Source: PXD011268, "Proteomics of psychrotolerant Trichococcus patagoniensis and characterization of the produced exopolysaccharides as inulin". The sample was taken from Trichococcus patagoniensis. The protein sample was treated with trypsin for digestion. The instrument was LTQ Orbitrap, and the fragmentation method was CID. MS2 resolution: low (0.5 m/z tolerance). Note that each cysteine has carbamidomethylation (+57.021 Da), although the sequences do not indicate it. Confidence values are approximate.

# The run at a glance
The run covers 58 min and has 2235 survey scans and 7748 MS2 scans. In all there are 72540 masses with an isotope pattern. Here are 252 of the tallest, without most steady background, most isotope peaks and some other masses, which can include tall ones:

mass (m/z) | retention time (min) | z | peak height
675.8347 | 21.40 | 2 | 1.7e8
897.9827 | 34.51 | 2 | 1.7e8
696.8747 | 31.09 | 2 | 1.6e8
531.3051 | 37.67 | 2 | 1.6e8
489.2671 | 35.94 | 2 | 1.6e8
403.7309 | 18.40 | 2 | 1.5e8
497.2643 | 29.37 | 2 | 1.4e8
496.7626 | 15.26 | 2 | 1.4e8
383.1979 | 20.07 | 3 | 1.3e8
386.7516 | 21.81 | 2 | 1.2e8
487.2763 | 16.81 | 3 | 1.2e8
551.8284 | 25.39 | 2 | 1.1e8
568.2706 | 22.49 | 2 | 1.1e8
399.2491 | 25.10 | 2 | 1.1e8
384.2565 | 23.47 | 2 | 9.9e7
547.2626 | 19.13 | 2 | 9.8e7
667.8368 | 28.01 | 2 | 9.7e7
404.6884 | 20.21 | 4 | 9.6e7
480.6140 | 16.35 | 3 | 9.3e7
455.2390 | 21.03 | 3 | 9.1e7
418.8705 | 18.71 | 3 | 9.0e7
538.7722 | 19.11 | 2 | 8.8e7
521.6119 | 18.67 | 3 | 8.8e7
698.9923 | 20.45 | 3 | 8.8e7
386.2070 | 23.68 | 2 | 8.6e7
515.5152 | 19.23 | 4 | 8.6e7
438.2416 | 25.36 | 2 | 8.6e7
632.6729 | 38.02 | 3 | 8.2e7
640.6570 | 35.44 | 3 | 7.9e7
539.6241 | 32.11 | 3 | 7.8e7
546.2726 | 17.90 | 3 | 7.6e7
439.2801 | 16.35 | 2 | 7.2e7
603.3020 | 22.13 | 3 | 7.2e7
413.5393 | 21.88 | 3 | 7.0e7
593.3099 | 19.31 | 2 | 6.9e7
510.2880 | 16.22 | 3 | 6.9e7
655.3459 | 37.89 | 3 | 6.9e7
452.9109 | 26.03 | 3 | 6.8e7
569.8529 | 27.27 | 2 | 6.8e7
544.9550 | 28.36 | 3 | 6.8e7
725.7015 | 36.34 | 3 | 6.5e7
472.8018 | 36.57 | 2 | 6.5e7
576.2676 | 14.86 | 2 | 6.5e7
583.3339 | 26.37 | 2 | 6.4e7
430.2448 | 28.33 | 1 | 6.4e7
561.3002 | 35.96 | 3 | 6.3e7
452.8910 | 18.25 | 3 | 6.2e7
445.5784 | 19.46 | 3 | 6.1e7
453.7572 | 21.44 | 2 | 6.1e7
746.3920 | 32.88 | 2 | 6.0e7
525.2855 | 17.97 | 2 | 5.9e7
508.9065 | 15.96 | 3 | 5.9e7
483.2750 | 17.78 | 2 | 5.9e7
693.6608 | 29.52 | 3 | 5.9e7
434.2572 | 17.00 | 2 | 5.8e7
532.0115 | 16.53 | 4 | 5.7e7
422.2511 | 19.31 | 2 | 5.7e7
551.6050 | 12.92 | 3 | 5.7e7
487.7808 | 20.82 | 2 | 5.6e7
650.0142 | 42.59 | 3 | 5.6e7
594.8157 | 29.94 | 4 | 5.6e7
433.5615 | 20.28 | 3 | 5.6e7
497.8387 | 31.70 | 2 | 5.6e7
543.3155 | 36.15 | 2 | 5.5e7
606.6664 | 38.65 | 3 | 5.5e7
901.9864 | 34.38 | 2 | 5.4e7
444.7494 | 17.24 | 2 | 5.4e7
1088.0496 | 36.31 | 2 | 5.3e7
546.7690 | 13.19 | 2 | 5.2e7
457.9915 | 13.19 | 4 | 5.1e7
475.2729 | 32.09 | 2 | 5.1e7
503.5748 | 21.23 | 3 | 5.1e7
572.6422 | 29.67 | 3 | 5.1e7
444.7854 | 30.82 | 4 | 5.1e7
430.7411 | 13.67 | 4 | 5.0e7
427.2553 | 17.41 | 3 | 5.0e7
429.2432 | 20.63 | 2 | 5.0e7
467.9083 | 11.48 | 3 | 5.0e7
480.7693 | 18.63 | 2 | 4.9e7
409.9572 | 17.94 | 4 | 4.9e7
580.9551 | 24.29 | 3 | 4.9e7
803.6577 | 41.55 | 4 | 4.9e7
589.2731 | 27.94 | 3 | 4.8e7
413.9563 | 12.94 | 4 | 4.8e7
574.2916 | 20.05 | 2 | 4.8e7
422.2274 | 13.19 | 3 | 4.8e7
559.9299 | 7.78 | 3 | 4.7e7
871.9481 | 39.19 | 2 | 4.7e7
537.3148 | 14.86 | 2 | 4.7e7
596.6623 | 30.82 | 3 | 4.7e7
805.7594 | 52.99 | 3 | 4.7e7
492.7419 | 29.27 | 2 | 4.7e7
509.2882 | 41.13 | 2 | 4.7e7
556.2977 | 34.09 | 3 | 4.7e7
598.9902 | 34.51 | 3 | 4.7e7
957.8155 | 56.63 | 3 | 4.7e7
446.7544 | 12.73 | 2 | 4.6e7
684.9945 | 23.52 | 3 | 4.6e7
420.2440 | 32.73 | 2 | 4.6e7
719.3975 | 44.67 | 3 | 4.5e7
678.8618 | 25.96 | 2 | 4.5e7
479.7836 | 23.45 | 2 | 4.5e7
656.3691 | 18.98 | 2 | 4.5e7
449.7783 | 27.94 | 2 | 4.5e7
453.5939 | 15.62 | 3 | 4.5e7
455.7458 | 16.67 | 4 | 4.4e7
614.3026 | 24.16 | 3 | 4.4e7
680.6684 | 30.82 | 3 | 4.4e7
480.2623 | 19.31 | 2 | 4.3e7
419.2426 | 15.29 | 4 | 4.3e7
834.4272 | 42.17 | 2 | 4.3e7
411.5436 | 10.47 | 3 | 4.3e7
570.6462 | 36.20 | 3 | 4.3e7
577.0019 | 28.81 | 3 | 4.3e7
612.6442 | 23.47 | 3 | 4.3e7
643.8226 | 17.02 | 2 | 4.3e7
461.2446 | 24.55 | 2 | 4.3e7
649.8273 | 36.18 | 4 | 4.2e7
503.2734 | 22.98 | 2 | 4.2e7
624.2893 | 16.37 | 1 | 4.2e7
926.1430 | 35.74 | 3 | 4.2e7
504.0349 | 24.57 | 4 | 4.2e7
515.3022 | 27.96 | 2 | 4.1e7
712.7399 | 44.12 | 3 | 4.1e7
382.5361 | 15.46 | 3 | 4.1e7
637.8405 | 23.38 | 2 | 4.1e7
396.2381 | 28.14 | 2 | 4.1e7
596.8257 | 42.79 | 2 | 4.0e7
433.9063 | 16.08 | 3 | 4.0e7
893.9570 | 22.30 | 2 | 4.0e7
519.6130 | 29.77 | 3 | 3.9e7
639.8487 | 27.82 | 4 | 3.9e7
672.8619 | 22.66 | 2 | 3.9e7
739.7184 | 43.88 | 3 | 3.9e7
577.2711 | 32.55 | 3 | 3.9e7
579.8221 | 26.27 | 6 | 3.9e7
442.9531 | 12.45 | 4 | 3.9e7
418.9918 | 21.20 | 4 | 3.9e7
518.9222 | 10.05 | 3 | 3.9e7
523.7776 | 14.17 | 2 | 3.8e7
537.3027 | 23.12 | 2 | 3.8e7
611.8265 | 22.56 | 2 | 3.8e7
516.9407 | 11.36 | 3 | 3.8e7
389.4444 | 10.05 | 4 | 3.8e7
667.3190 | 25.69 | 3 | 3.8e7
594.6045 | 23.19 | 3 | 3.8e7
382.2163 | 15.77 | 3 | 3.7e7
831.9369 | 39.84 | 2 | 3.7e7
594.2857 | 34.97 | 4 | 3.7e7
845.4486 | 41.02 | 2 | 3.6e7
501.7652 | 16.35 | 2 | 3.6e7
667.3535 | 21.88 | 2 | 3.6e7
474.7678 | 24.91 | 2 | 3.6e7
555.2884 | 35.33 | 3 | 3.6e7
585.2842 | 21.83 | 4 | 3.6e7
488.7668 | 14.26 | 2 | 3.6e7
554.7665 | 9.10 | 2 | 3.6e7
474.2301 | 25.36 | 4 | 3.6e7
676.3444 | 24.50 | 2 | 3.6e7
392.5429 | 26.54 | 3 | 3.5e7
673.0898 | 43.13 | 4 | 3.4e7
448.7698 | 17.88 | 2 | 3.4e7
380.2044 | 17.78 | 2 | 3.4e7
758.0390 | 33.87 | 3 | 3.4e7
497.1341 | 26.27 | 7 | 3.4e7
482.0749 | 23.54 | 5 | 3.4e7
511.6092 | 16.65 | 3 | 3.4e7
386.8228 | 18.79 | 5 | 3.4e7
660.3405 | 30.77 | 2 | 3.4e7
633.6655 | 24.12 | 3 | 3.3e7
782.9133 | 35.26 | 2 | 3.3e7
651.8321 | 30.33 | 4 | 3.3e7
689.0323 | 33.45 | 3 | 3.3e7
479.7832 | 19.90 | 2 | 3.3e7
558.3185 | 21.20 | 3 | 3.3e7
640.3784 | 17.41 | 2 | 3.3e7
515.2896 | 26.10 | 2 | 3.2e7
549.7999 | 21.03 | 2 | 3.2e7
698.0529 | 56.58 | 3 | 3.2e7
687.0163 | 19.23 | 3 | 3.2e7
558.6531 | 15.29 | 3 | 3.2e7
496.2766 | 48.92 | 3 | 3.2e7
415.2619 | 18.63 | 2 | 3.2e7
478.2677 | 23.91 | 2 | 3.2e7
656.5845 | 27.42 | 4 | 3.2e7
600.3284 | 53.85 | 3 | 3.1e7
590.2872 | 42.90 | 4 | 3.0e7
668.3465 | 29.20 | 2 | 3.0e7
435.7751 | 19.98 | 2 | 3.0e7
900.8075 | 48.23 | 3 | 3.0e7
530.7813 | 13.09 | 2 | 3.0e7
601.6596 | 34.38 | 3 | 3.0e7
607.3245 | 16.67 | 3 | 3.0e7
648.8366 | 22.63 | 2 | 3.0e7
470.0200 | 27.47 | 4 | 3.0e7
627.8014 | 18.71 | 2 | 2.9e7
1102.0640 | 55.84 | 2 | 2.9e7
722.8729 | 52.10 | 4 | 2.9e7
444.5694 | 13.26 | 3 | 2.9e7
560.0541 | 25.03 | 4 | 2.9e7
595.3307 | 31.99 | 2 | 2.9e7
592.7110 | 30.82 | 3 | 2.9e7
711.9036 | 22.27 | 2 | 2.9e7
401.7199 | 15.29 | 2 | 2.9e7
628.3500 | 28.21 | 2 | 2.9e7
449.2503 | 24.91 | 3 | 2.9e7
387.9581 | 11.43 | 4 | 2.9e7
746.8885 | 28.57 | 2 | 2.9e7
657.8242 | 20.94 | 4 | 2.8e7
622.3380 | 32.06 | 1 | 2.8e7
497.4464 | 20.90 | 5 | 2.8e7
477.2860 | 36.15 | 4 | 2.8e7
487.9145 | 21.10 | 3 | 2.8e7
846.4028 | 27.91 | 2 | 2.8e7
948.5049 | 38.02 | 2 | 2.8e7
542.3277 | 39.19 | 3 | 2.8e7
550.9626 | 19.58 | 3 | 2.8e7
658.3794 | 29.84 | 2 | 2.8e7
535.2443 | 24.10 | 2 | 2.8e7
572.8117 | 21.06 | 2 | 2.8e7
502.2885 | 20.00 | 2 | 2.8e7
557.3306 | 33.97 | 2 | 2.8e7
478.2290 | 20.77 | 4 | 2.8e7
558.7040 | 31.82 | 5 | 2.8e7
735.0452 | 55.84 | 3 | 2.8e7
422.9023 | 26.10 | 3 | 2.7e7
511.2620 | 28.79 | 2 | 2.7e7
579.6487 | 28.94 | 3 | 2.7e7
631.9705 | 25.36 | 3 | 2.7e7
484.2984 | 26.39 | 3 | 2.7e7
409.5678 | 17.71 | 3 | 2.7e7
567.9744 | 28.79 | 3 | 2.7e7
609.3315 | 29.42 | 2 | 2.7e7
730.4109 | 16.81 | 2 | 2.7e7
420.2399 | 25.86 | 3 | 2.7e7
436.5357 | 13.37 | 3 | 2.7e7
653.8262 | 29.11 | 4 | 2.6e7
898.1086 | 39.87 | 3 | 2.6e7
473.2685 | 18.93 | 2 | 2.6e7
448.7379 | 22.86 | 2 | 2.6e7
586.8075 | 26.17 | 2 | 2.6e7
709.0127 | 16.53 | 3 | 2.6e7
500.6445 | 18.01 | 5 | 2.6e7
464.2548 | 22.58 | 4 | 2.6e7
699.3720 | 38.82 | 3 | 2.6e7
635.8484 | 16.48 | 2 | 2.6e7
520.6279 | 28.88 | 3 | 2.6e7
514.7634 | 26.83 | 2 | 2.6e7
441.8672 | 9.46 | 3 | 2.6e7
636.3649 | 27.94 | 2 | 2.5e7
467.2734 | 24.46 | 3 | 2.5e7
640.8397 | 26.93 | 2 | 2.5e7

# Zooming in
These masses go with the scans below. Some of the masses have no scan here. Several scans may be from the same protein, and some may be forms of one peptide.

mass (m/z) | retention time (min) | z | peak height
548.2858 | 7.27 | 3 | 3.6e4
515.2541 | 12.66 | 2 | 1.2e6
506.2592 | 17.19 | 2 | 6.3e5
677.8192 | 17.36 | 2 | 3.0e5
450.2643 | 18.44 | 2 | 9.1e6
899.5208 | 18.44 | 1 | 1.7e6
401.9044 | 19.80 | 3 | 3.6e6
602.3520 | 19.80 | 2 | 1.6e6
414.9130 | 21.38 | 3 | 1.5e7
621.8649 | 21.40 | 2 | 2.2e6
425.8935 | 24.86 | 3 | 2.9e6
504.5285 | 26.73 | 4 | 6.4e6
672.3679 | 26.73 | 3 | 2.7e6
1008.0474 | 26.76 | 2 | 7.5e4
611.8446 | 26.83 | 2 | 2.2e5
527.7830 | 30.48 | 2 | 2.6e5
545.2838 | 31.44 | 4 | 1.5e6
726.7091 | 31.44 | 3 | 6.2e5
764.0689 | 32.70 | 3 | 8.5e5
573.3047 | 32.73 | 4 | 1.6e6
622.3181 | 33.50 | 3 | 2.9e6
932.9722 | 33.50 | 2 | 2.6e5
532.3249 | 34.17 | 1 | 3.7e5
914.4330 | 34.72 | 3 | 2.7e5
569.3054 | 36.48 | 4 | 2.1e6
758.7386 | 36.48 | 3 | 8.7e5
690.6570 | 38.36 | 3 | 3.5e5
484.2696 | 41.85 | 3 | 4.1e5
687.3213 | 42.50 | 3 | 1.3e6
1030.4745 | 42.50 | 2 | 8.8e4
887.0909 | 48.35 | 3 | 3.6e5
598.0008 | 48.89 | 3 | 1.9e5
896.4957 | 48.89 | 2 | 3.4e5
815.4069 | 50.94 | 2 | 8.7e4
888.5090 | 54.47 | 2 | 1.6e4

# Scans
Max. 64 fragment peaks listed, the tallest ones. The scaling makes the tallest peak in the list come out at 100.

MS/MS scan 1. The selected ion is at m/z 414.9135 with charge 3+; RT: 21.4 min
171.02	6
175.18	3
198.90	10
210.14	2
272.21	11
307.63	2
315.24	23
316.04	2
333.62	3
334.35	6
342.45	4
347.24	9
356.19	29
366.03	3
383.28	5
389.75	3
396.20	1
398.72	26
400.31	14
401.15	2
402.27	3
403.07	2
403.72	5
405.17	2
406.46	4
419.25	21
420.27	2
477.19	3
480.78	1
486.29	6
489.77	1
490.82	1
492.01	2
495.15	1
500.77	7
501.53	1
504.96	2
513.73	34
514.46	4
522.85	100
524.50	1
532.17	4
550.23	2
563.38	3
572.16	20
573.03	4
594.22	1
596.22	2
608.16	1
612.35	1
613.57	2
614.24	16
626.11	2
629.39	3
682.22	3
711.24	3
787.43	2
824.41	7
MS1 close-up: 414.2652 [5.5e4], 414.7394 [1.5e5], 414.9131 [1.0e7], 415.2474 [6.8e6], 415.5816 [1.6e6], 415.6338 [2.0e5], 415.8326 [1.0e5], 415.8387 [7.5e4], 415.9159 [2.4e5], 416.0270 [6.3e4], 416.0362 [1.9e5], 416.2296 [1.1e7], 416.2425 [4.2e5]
Ions assigned:
mz,ion
175.18,y1 +R
272.21,y2 +P
419.25,y3 +F
210.14,y3++
532.17,y4 +I
629.39,y5 +P
315.24,y5++
787.43,y7 +GT
522.85,y9++ +EK
572.16,y10++ +V
198.90,b2 +VV
614.24,b6
307.63,b6++
711.24,b7 +P
356.19,b7++
824.41,b8 +I
486.29,b9++ +F
402.27,y3-NH3
513.73,y9-H2O++
347.24,b7-H2O++
171.02,a2
420.27,y3 M+1
Peptide matches:
  VVEKGTPIFPR	0.99

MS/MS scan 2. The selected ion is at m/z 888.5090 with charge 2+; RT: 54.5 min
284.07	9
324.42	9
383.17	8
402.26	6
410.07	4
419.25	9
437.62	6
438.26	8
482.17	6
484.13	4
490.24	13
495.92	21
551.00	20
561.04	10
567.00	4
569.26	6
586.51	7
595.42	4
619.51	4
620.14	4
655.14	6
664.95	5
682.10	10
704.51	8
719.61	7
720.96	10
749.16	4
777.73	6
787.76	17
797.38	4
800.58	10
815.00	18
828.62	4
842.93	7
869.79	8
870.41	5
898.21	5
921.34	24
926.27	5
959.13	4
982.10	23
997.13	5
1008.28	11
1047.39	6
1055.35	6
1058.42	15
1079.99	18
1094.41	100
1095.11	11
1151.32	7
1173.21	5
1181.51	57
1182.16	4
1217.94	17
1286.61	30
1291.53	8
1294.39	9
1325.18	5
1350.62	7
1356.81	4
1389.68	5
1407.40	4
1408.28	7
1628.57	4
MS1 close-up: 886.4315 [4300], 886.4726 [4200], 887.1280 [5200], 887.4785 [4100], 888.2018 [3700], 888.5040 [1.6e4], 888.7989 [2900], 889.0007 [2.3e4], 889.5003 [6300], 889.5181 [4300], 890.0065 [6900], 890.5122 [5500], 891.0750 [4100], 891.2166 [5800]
Ions assigned:
mz,ion
419.25,y3 +PFR
490.24,y4 +A
1094.41,y9
1181.51,y10 +S
1294.39,y11 +L
704.51,y12++ +L
482.17,b5
595.42,b6 +L
682.10,b7 +S
1286.61,b12
402.26,y3-NH3
1389.68,y12-H2O
Peptide matches:
  VVGILLSPFMTQAPFR	0.90

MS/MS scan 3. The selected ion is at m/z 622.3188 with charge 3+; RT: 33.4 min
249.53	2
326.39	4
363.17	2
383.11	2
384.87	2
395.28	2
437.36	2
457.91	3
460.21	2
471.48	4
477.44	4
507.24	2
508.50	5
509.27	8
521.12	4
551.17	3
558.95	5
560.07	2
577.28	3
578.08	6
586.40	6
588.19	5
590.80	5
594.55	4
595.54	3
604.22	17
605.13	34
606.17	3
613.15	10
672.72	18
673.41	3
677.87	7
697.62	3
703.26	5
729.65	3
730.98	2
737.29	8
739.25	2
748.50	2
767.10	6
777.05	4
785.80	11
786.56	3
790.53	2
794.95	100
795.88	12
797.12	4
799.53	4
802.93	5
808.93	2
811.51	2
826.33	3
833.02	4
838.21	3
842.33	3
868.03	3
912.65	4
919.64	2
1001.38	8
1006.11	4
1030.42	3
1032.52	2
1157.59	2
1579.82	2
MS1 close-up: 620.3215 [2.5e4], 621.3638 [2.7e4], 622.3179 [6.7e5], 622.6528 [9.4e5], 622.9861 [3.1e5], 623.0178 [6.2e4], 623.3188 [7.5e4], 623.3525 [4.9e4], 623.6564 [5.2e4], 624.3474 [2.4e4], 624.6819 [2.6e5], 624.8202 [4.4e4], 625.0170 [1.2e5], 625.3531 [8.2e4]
Ions assigned:
mz,ion
363.17,y3 +ESK
672.72,y12++
737.29,y13++ +E
794.95,y14++ +D
521.12,b4
460.21,y4-H2O
613.15,y11-H2O++
785.80,y14-H2O++
604.22,b5-H2O
Peptide matches:
  YIDETAPWVLAKDESK	0.99

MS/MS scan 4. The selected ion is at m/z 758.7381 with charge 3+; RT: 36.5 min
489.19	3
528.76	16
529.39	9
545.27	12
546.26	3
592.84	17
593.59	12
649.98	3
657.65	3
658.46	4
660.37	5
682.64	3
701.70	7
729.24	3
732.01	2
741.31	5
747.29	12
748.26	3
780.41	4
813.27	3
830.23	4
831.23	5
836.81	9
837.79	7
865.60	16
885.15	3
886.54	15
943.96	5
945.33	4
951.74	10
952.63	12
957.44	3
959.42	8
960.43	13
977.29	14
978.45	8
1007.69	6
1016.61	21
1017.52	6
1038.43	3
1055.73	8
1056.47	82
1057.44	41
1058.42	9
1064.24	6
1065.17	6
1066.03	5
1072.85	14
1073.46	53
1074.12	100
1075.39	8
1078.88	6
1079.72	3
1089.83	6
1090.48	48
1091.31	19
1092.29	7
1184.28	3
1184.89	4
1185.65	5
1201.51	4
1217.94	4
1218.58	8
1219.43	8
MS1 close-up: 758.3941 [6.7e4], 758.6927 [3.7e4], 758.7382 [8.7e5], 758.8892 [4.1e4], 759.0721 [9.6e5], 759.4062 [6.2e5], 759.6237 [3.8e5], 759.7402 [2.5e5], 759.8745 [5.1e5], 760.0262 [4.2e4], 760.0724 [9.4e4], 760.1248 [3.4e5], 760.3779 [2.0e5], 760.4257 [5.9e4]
Ions assigned:
mz,ion
545.27,y5
660.37,y6 +D
959.42,y9 +GLE
1056.47,y10 +P
528.76,y10++
592.84,y11++ +K
836.81,y15++
886.54,y16++ +V
951.74,y17++ +M
1016.61,y18++ +E
1073.46,y19++ +N
830.23,b7
977.29,b8 +F
1090.48,b9 +I
1218.58,b10 +K
658.46,b11++ +P
865.60,b15++
957.44,b17++ +LA
813.27,b7-NH3
960.43,b8-NH3
546.26,y5 M+1
978.45,b8 M+1
1057.44,y10 M+1
1091.31,b9 M+1
Peptide matches:
  KNEMVNNFIKPGLEDLAVSR	0.99

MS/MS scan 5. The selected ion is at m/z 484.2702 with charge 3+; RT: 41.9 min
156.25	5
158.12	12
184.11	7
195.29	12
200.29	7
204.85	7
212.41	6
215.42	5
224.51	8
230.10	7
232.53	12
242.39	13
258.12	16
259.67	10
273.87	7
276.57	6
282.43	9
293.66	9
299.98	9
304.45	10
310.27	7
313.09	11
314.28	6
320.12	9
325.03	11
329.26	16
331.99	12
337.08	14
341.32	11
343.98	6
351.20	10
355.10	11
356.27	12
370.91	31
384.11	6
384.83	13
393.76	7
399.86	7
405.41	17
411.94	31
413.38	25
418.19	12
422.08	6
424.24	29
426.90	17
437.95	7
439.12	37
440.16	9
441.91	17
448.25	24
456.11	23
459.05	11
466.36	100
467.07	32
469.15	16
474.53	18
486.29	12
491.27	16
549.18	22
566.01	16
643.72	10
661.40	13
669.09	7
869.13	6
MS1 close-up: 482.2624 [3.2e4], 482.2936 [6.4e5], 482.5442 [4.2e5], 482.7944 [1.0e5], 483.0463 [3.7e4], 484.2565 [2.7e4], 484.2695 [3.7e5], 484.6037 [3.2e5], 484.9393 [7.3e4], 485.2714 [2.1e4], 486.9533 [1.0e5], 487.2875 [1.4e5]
Ions assigned: nothing assigned
Peptide matches: no reliable match

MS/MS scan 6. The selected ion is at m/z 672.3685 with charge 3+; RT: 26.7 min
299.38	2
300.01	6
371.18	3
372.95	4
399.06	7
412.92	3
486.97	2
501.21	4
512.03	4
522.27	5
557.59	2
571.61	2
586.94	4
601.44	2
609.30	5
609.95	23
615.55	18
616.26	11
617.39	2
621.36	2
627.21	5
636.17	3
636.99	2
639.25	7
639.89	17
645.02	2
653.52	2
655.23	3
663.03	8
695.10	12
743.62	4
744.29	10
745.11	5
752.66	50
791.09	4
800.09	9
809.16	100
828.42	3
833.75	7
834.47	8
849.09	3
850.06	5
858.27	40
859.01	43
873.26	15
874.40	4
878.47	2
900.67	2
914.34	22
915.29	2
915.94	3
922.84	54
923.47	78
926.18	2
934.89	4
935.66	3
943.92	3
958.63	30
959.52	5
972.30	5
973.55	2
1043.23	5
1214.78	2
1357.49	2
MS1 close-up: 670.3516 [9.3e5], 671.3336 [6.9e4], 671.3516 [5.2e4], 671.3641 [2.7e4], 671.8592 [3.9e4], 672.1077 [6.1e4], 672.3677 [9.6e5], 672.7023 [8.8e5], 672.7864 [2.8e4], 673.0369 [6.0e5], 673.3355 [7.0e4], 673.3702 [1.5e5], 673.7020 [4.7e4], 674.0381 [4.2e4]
Ions assigned:
mz,ion
501.21,y4
616.26,y5 +D
744.29,y7 +GA
873.26,y8 +E
695.10,y12++
752.66,y13++ +D
809.16,y14++ +I
858.27,y15++ +V
923.47,y16++ +E
615.55,y16+++
958.63,y17++ +A
300.01,b3 +VAE
399.06,b4 +V
627.21,b6 +ID
522.27,b9++ +CQK
571.61,b10++ +V
636.17,b11++ +E
878.47,b16++
934.89,b17++ +L
800.09,y14-H2O++
609.95,y16-NH3+++ or y16-H2O+++
914.34,y16-NH3++ or y16-H2O++
617.39,y5 M+1
745.11,y7 M+1
874.40,y8 M+1
Peptide matches:
  VAEVIDCQKVEGADKLLK	0.99

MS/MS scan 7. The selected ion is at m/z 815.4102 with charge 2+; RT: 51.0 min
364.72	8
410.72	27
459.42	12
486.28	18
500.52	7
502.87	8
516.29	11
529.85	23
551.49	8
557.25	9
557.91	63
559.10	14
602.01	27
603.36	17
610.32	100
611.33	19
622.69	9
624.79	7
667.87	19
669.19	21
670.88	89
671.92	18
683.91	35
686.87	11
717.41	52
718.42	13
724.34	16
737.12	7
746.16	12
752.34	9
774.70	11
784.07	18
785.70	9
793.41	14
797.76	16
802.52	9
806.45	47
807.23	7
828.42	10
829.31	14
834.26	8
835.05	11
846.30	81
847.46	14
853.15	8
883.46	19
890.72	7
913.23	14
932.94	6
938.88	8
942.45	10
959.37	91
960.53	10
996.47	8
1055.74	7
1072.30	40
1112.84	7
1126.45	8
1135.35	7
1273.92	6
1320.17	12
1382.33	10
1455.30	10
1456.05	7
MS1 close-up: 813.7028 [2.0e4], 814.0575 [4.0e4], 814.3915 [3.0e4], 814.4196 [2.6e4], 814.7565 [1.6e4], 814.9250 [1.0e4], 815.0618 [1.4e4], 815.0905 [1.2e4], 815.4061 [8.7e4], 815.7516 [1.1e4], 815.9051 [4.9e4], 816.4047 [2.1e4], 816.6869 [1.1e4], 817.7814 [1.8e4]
Ions assigned:
mz,ion
516.29,y4
717.41,y6 +NS
846.30,y7 +E
959.37,y8 +L
1072.30,y9 +L
610.32,y10++ +F
667.87,y11++ +D
724.34,y12++ +I
410.72,b4
557.91,b5 +F
670.88,b6 +L
784.07,b7 +L
913.23,b8 +E
1455.30,b13
806.45,precursor-H2O++
559.10,b5 M+1
671.92,b6 M+1
718.42,y6 M+1
847.46,y7 M+1
960.53,y8 M+1
Peptide matches:
  (-17.03)-QAIDFLLENSGFHR	0.99

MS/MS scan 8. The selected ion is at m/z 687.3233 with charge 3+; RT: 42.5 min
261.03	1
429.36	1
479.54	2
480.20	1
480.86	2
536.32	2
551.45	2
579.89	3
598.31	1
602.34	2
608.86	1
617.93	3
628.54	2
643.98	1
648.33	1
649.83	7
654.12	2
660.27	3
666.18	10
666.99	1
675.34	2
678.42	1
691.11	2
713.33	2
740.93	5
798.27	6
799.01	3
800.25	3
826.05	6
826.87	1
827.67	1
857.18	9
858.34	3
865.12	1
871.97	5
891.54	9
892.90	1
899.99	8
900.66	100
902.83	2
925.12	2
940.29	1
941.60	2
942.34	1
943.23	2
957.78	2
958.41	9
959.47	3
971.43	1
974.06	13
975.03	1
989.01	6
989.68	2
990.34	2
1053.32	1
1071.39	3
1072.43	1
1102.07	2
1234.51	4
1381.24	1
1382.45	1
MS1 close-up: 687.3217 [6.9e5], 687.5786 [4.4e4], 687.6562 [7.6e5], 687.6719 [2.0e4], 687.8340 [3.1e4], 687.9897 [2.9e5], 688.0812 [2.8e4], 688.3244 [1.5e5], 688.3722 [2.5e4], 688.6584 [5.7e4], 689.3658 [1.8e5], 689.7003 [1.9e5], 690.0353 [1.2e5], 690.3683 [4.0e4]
Ions assigned:
mz,ion
857.18,y8
958.41,y9 +T
479.54,y9++
1071.39,y10 +L
536.32,y10++
1234.51,y11 +Y
617.93,y11++
740.93,y13++ +VF
871.97,y15++ +FD
900.66,y16++ +G
974.06,y17++ +M(+15.99)
649.83,y17+++
826.05,b7
602.34,b10++ +YLT
891.54,y16-H2O++
826.87,b7 M+1
858.34,y8 M+1
959.47,y9 M+1
1072.43,y10 M+1
Peptide matches:
  LM(+15.99)GFDVFYLTGSDEHGQK	0.99

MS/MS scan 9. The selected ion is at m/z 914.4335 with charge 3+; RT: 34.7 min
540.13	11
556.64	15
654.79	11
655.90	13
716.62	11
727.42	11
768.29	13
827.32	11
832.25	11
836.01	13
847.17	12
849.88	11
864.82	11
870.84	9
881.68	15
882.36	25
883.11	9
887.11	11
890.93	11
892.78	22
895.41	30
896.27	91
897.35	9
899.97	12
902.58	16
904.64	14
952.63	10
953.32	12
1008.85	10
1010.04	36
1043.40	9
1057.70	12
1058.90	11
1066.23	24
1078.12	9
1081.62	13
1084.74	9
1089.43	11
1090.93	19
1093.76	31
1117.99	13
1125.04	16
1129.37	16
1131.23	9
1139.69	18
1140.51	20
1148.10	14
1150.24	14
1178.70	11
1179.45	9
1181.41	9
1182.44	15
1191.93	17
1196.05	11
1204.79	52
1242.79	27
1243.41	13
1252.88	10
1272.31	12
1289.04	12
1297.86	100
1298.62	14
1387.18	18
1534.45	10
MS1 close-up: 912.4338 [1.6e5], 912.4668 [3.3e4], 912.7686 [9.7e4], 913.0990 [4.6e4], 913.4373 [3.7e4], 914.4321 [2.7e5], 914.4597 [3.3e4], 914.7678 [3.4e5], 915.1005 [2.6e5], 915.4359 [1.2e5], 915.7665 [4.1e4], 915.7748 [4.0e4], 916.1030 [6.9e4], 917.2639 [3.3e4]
Ions assigned:
mz,ion
1297.86,y10
1093.76,y18++
881.68,b9
832.25,b16++
896.27,b17++ +Q
1204.79,b22++
Peptide matches:
  AAELGITPKEYVDGM(+15.99)AQDM(+15.99)QDLWK	0.99

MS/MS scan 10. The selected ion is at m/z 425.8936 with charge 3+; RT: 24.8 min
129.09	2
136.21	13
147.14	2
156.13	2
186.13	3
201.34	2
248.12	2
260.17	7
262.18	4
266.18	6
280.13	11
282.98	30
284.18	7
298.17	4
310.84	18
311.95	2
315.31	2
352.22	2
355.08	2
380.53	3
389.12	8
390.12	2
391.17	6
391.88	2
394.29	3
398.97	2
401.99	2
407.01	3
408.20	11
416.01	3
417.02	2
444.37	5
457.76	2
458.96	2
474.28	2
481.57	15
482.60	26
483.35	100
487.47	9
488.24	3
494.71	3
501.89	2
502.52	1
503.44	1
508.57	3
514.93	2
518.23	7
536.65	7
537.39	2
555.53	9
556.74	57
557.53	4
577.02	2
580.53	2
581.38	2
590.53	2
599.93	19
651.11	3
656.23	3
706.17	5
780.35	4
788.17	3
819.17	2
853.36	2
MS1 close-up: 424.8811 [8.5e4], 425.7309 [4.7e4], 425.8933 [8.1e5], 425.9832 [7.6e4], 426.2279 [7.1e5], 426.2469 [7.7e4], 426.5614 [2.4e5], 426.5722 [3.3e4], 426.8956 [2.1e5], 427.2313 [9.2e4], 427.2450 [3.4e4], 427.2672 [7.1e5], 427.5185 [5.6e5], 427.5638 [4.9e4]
Ions assigned:
mz,ion
147.14,y1 +K
260.17,y2 +I
389.12,y3 +E
780.35,y6 +EYV
483.35,y8++ +GK
556.74,y9++ +F
310.84,b2 +YF
788.17,b6
444.37,b7++ +V
282.98,a2
390.12,y3 M+1
Peptide matches:
  YFGKEYVEIK	0.99

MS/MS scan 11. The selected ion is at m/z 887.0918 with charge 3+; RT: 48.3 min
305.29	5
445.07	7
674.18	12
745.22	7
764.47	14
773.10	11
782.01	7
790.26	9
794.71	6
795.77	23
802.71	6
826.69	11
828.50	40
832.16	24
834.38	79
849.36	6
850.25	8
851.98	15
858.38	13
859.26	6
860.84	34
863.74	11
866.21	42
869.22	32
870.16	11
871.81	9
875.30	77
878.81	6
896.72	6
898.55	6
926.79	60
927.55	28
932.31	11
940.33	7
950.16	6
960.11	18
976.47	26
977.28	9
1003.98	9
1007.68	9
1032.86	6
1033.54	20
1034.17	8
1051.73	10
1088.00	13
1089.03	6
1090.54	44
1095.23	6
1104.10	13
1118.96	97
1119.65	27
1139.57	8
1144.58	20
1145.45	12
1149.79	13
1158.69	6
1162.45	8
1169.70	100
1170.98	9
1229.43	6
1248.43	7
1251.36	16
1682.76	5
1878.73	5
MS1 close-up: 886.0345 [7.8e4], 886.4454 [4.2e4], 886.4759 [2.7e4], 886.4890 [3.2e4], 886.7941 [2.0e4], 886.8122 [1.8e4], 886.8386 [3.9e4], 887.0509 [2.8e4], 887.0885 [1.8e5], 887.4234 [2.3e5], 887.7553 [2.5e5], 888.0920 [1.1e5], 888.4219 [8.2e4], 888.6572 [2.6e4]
Ions assigned:
mz,ion
764.47,y7
863.74,y8 +V
745.22,y13++
795.77,y14++ +T
869.22,y15++ +F
926.79,y16++ +D
976.47,y17++ +V
1033.54,y18++ +N
1090.54,y19++ +N
1118.96,y20++ +G
1169.70,y21++ +T
1251.36,y22++ +Y
834.38,y22+++
828.50,y22-H2O+++
790.26,b8-NH3
1878.73,b17-NH3
Peptide matches:
  GTYTGNNVDFTNDIFHVANLGFDK	0.99

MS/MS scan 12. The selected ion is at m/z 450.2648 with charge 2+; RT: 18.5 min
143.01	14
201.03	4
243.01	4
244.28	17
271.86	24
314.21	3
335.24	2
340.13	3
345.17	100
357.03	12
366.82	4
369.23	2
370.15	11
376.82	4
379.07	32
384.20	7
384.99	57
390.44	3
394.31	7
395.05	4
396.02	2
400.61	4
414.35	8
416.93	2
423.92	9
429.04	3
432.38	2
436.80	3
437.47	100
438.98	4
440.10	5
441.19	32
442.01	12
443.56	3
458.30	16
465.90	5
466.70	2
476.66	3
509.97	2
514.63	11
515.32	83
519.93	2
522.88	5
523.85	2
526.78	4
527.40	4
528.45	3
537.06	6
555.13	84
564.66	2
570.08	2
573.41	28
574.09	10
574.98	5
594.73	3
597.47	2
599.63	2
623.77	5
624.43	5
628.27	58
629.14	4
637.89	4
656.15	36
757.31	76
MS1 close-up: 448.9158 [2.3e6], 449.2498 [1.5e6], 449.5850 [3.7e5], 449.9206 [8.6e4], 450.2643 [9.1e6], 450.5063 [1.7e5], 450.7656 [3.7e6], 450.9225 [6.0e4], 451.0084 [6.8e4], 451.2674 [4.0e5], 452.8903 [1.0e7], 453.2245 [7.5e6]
Ions assigned:
mz,ion
345.17,y3 +TPK
458.30,y4 +I
515.32,y5 +G
628.27,y6 +L
757.31,y7 +E
379.07,y7++
143.01,b2 +AA
271.86,b3 +E
384.99,b4 +L
555.13,b6 +GI
656.15,b7 +T
440.10,y4-H2O
370.15,y7-H2O++
423.92,b5-H2O
357.03,a4
441.19,precursor-H2O++
629.14,y6 M+1
Peptide matches:
  AAELGITPK	0.99

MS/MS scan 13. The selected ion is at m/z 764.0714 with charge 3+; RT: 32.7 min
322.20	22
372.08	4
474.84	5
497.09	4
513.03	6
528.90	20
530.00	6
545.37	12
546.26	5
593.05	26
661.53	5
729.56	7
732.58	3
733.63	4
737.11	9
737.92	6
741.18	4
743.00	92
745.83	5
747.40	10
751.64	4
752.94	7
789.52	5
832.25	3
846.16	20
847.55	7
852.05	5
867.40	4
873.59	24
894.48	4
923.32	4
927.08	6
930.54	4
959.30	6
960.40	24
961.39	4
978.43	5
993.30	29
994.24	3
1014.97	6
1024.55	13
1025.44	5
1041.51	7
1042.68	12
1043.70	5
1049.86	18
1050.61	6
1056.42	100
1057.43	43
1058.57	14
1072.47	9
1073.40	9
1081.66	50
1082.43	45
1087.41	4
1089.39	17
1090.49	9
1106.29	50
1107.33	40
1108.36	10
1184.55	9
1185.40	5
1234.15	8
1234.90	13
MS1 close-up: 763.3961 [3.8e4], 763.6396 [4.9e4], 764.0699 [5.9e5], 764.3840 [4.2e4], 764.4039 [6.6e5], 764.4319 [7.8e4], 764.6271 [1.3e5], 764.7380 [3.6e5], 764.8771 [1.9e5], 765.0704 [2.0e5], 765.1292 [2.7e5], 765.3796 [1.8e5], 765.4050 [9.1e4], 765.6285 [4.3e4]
Against scan 4, this peptide measures about 16.00 Da heavier. Shared peaks include that scan's y5, y9, y10, y10++ and y11++. Moved by the same mass, divided by the ion's charge: scan 4's b7 to 846.16, b8 to 993.30, b9 to 1106.29, b15++ to 873.59, y18++ to 1024.55.
Ions assigned:
mz,ion
545.37,y5
959.30,y9
1056.42,y10 +P
528.90,y10++
1184.55,y11 +K
593.05,y11++
960.40,y17++
1024.55,y18++ +E
1081.66,y19++ +N
372.08,b3 +KNE
846.16,b7
993.30,b8 +F
497.09,b8++
1106.29,b9 +I
873.59,b15++
1014.97,b18++ +LAV
1072.47,y19-H2O++
1089.39,b9-NH3
1049.86,b19-NH3++ or b19-H2O++
546.26,y5 M+1
994.24,b8 M+1
1057.43,y10 M+1
1090.49,b9-NH3 M+1
1107.33,b9 M+1
1185.40,y11 M+1
Peptide matches:
  KNEM(+15.99)VNNFIKPGLEDLAVSR	0.99

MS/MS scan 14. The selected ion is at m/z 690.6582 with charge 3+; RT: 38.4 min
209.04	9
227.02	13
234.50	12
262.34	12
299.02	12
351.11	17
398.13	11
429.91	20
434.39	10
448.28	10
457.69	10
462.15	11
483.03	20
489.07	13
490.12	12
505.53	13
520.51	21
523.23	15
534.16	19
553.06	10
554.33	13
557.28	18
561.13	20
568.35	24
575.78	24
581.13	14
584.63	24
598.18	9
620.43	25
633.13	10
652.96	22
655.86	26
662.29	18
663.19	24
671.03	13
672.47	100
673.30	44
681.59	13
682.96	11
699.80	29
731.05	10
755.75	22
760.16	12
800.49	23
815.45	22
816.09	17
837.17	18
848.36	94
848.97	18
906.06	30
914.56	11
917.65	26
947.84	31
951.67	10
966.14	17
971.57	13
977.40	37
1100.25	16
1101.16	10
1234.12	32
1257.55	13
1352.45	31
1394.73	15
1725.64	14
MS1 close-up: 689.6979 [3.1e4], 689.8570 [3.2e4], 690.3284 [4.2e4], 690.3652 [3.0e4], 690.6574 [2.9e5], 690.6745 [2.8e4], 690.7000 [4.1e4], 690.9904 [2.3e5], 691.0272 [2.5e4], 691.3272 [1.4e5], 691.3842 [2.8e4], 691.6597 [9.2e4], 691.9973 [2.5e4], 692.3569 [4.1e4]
Ions assigned: nothing assigned
Peptide matches: not identified

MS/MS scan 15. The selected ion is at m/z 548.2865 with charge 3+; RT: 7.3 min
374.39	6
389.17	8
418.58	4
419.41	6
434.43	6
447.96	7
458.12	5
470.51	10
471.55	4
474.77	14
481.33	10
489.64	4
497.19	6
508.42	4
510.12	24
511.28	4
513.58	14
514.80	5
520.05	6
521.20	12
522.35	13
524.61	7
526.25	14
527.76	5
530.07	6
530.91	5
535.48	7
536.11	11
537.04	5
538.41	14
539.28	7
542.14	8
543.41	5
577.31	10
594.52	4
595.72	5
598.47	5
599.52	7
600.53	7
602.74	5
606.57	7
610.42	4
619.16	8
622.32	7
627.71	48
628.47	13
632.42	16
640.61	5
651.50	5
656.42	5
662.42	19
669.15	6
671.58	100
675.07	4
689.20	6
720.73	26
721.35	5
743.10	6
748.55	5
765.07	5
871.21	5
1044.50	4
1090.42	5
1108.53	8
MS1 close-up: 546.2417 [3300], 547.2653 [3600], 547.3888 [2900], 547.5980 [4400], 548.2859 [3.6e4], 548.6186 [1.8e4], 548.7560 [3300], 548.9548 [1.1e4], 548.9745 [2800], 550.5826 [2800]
Ions assigned: nothing assigned
Peptide matches: unidentified

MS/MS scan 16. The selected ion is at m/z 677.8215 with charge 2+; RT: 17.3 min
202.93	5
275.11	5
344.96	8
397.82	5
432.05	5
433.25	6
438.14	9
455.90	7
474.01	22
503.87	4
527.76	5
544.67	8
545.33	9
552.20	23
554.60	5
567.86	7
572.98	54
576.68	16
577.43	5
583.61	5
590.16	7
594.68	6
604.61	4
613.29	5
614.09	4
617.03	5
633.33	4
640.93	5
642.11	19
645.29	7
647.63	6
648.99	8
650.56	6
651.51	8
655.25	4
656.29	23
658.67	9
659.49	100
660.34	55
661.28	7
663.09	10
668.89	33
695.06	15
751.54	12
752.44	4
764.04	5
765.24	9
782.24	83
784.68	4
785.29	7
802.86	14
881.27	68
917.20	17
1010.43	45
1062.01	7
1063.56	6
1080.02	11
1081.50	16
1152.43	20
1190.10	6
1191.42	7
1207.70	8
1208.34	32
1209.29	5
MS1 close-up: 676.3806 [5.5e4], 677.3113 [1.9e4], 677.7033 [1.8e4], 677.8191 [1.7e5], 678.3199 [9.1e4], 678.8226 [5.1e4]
Ions assigned:
mz,ion
275.11,y2 +QK
438.14,y3 +Y
552.20,y4 +N
782.24,y6 +TE
881.27,y7 +V
1010.43,y8 +E
1081.50,y9 +A
1152.43,y10 +A
576.68,y10++
642.11,y11++ +M
202.93,b2 +AM
344.96,b4 +AA
474.01,b5 +E
572.98,b6 +V
917.20,b9 +TEN
1208.34,b11 +YQ
663.09,y5-H2O
765.24,y6-NH3
455.90,b5-H2O
656.29,b7-H2O
785.29,b8-H2O
1191.42,b11-NH3
668.89,precursor-H2O++
1209.29,b11 M+1
Peptide matches:
  AMAAEVTENYQK	0.99

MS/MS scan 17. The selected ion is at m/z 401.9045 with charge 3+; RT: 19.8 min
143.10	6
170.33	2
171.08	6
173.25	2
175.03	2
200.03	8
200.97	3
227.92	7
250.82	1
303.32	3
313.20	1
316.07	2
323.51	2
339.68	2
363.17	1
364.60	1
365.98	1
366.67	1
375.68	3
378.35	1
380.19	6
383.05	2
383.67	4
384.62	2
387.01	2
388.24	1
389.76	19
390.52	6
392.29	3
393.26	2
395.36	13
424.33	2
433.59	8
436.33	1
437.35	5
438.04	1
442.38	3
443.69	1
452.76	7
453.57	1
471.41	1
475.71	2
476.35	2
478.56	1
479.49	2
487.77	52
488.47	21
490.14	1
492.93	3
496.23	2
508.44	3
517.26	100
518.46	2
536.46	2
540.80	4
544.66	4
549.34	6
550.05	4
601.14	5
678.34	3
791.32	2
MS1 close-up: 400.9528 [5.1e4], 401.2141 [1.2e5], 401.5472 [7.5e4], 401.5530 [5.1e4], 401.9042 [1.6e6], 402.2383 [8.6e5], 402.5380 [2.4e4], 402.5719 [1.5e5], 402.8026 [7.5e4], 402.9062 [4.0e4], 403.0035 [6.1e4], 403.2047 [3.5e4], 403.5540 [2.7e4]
Ions assigned:
mz,ion
433.59,y4
678.34,y7 +STG
791.32,y8 +I
452.76,y9++ +I
517.26,y10++ +E
171.08,b2 +GI
395.36,b4-H2O
143.10,a2
Peptide matches:
  GIEIISTGGTKK	0.99

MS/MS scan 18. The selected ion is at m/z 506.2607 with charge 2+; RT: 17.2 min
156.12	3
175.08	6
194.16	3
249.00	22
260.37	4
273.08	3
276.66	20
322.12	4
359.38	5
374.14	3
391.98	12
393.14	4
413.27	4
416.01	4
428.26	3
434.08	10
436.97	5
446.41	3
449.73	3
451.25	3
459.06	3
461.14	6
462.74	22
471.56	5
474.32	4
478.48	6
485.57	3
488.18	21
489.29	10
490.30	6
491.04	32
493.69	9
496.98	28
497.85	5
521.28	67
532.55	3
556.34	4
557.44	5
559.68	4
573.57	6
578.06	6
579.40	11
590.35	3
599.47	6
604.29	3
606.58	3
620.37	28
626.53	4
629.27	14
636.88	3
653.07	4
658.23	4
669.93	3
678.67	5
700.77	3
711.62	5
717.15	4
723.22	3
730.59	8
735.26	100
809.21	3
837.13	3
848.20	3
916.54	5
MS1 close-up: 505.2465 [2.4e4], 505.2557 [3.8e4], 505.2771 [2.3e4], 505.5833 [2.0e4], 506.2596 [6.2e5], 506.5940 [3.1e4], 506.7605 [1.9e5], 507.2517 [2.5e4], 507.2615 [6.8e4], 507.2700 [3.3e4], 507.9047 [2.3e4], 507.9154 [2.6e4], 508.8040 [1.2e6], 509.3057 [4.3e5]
Ions assigned:
mz,ion
175.08,y1 +R
434.08,y4 +STA
521.28,y5 +S
620.37,y6 +V
735.26,y7 +D
391.98,b3 +YLD
491.04,b4 +V
578.06,b5 +S
837.13,b8 +STA
717.15,y7-H2O
374.14,b3-H2O
249.00,a2
496.98,precursor-H2O++
393.14,b3 M+1
Peptide matches:
  YLDVSSTAR	0.99

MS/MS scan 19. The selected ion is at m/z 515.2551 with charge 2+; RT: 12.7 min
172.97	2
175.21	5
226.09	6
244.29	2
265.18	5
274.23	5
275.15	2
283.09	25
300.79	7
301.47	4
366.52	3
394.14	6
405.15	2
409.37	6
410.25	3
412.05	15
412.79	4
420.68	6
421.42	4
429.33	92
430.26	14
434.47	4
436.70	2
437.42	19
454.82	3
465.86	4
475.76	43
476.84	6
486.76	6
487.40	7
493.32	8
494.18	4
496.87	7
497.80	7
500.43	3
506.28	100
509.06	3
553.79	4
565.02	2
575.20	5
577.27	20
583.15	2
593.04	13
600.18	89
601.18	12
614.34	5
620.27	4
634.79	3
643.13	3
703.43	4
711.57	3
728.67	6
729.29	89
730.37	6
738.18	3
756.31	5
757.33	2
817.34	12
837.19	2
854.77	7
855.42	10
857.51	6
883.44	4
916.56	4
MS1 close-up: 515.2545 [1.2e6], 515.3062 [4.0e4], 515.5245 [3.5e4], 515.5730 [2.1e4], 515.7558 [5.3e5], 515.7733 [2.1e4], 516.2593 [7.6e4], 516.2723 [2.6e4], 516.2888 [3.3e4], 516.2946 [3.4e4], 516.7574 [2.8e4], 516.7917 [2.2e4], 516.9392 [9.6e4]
Ions assigned:
mz,ion
175.21,y1 +R
274.23,y2 +V
437.42,y3 +Y
600.18,y4 +Y
729.29,y5 +E
857.51,y6 +K
429.33,y6++
172.97,b2 +GD
593.04,b5 +KEY
756.31,b6 +Y
855.42,b7 +V
283.09,b3-H2O
412.05,b4-H2O
575.20,b5-H2O
506.28,precursor-H2O++
601.18,y4 M+1
730.37,y5 M+1
757.33,b6 M+1
Peptide matches:
  GDKEYYVR	0.99

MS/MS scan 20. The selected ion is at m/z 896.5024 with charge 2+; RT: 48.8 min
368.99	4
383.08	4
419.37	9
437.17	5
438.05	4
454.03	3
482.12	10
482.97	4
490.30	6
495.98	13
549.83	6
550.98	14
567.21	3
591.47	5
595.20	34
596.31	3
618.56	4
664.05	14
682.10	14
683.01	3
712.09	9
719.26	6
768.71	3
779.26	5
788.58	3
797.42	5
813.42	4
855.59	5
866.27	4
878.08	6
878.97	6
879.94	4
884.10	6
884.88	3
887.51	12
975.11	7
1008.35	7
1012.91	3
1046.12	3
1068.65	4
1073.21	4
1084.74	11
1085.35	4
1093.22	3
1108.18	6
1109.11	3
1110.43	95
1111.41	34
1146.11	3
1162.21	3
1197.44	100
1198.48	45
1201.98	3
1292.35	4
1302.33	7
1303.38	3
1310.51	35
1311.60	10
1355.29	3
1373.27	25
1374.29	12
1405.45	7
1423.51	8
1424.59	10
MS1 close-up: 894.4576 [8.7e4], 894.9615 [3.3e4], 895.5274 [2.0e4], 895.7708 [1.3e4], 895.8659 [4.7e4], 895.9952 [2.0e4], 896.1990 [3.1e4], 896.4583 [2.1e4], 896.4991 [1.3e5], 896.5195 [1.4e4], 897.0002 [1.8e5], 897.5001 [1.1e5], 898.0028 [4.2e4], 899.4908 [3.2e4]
Against scan 2, this peptide measures about 15.99 Da heavier. The peaks in common include that scan's b5, b6 and b7. Moved by the same mass, divided by the ion's charge: that scan's b12 to 1302.33, y9 to 1110.43, y10 to 1197.44, y11 to 1310.51, y12++ to 712.09.
Ions assigned:
mz,ion
719.26,y6
866.27,y7 +M(+15.99)
1110.43,y9 +PF
1197.44,y10 +S
1310.51,y11 +L
1423.51,y12 +L
712.09,y12++
768.71,y13++ +I
797.42,y14++ +G
368.99,b4
482.12,b5 +L
595.20,b6 +L
682.10,b7 +S
779.26,b8 +P
1302.33,b12
1373.27,b13 +A
1093.22,y9-NH3
1292.35,y11-H2O
1405.45,y12-H2O
664.05,b7-H2O
454.03,a5
567.21,a6
887.51,precursor-H2O++
482.97,b5 M+1
596.31,b6 M+1
683.01,b7 M+1
1111.41,y9 M+1
1198.48,y10 M+1
1303.38,b12 M+1
1311.60,y11 M+1
1374.29,b13 M+1
Peptide matches:
  VVGILLSPFM(+15.99)TQAPFR	0.99

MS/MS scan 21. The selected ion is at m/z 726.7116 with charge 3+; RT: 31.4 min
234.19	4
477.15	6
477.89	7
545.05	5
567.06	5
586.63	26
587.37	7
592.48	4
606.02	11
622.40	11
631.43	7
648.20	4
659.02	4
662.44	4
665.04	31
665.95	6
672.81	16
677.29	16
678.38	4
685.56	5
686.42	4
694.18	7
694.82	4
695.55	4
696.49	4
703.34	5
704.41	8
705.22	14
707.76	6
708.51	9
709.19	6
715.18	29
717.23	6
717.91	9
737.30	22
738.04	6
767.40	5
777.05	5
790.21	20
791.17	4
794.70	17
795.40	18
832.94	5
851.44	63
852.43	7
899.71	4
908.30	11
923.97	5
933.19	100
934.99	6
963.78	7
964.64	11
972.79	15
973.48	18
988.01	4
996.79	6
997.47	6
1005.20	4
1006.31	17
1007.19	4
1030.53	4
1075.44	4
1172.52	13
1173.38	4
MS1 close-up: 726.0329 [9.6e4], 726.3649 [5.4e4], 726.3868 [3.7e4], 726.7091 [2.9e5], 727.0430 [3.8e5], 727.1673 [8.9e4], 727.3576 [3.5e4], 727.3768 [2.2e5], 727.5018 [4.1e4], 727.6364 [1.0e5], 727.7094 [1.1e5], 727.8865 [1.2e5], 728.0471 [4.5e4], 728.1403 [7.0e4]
Against scan 3, the neutral mass is about 313.18 Da heavier. Shared peaks include that scan's y12++, y13++ and y14++.
Ions assigned:
mz,ion
234.19,y2 +SK
677.29,y6
790.21,y7 +L
1075.44,y9 +WV
1172.52,y10 +P
586.63,y10++
672.81,y12++ +TA
737.30,y13++ +E
794.70,y14++ +D
851.44,y15++ +I
933.19,y16++ +Y
996.79,y17++ +K
665.04,y17+++
477.15,b4
705.22,b6 +ID
1006.31,b9 +ETA
694.82,b12++ +PWV
908.30,b16++
973.48,b17++ +E
606.02,y5 or b16+++
622.40,y11++ or y16+++
678.38,y6 M+1
791.17,y7 M+1
1007.19,b9 M+1
1173.38,y10 M+1
Peptide matches:
  ANKYIDETAPWVLAKDESK	0.99

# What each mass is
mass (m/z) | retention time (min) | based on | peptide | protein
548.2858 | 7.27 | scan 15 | unassigned | -
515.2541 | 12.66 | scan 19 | GDKEYYVR | Radical SAM core domain-containing protein (A0A2T5I8U1)
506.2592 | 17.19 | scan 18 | YLDVSSTAR | cysteine desulfurase (A0A2T5IIS8)
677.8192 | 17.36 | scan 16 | AMAAEVTENYQK | metG
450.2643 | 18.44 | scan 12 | AAELGITPK | metG
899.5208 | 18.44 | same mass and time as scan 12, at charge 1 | AAELGITPK | metG
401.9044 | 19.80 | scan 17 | GIEIISTGGTKK | purH
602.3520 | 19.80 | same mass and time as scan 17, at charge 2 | GIEIISTGGTKK | purH
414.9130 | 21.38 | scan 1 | VVEKGTPIFPR | metG
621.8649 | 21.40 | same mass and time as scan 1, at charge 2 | VVEKGTPIFPR | metG
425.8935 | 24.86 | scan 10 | YFGKEYVEIK | ilvA
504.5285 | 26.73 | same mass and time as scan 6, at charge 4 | VAEVIDCQKVEGADKLLK | metG
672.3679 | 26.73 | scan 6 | VAEVIDCQKVEGADKLLK | metG
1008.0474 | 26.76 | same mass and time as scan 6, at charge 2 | VAEVIDCQKVEGADKLLK | metG
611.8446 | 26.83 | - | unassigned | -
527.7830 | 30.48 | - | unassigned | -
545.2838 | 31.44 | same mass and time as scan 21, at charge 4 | ANKYIDETAPWVLAKDESK | metG
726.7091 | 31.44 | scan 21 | ANKYIDETAPWVLAKDESK | metG
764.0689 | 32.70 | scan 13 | KNEM(+15.99)VNNFIKPGLEDLAVSR | metG
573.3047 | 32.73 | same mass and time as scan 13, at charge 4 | KNEM(+15.99)VNNFIKPGLEDLAVSR | metG
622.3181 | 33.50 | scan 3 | YIDETAPWVLAKDESK | metG
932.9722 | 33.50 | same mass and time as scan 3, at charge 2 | YIDETAPWVLAKDESK | metG
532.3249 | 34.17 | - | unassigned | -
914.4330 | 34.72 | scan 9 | AAELGITPKEYVDGM(+15.99)AQDM(+15.99)QDLWK | metG
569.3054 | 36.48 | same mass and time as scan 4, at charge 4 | KNEMVNNFIKPGLEDLAVSR | metG
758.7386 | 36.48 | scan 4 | KNEMVNNFIKPGLEDLAVSR | metG
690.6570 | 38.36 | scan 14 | unassigned | -
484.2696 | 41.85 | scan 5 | unassigned | -
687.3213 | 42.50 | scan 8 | LM(+15.99)GFDVFYLTGSDEHGQK | metG
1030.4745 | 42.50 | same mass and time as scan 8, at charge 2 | LM(+15.99)GFDVFYLTGSDEHGQK | metG
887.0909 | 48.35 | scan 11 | GTYTGNNVDFTNDIFHVANLGFDK | Radical SAM core domain-containing protein (A0A2T5I8U1)
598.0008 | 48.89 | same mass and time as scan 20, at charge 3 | VVGILLSPFM(+15.99)TQAPFR | metG
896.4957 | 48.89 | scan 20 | VVGILLSPFM(+15.99)TQAPFR | metG
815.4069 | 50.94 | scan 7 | (-17.03)-QAIDFLLENSGFHR | Radical SAM core domain-containing protein (A0A2T5I8U1)
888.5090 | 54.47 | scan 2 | VVGILLSPFMTQAPFR | metG

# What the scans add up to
- Scans 1, 2, 3, 4, 6, 8, 9, 12, 13, 16, 20 and 21: 10 peptides of Methionine--tRNA ligase (metG, A0A2T5IPC9). These scans cover residues 41-58, 63-86, 200-219, 401-412, 433-451, 468-483, 512-522 and 578-595 of its 672 residues.
- Scans 7, 11 and 19: 3 peptides of Radical SAM core domain-containing protein (C8U37_1309, A0A2T5I8U1). These scans cover residues 146-159 and 260-291 of its 476 residues.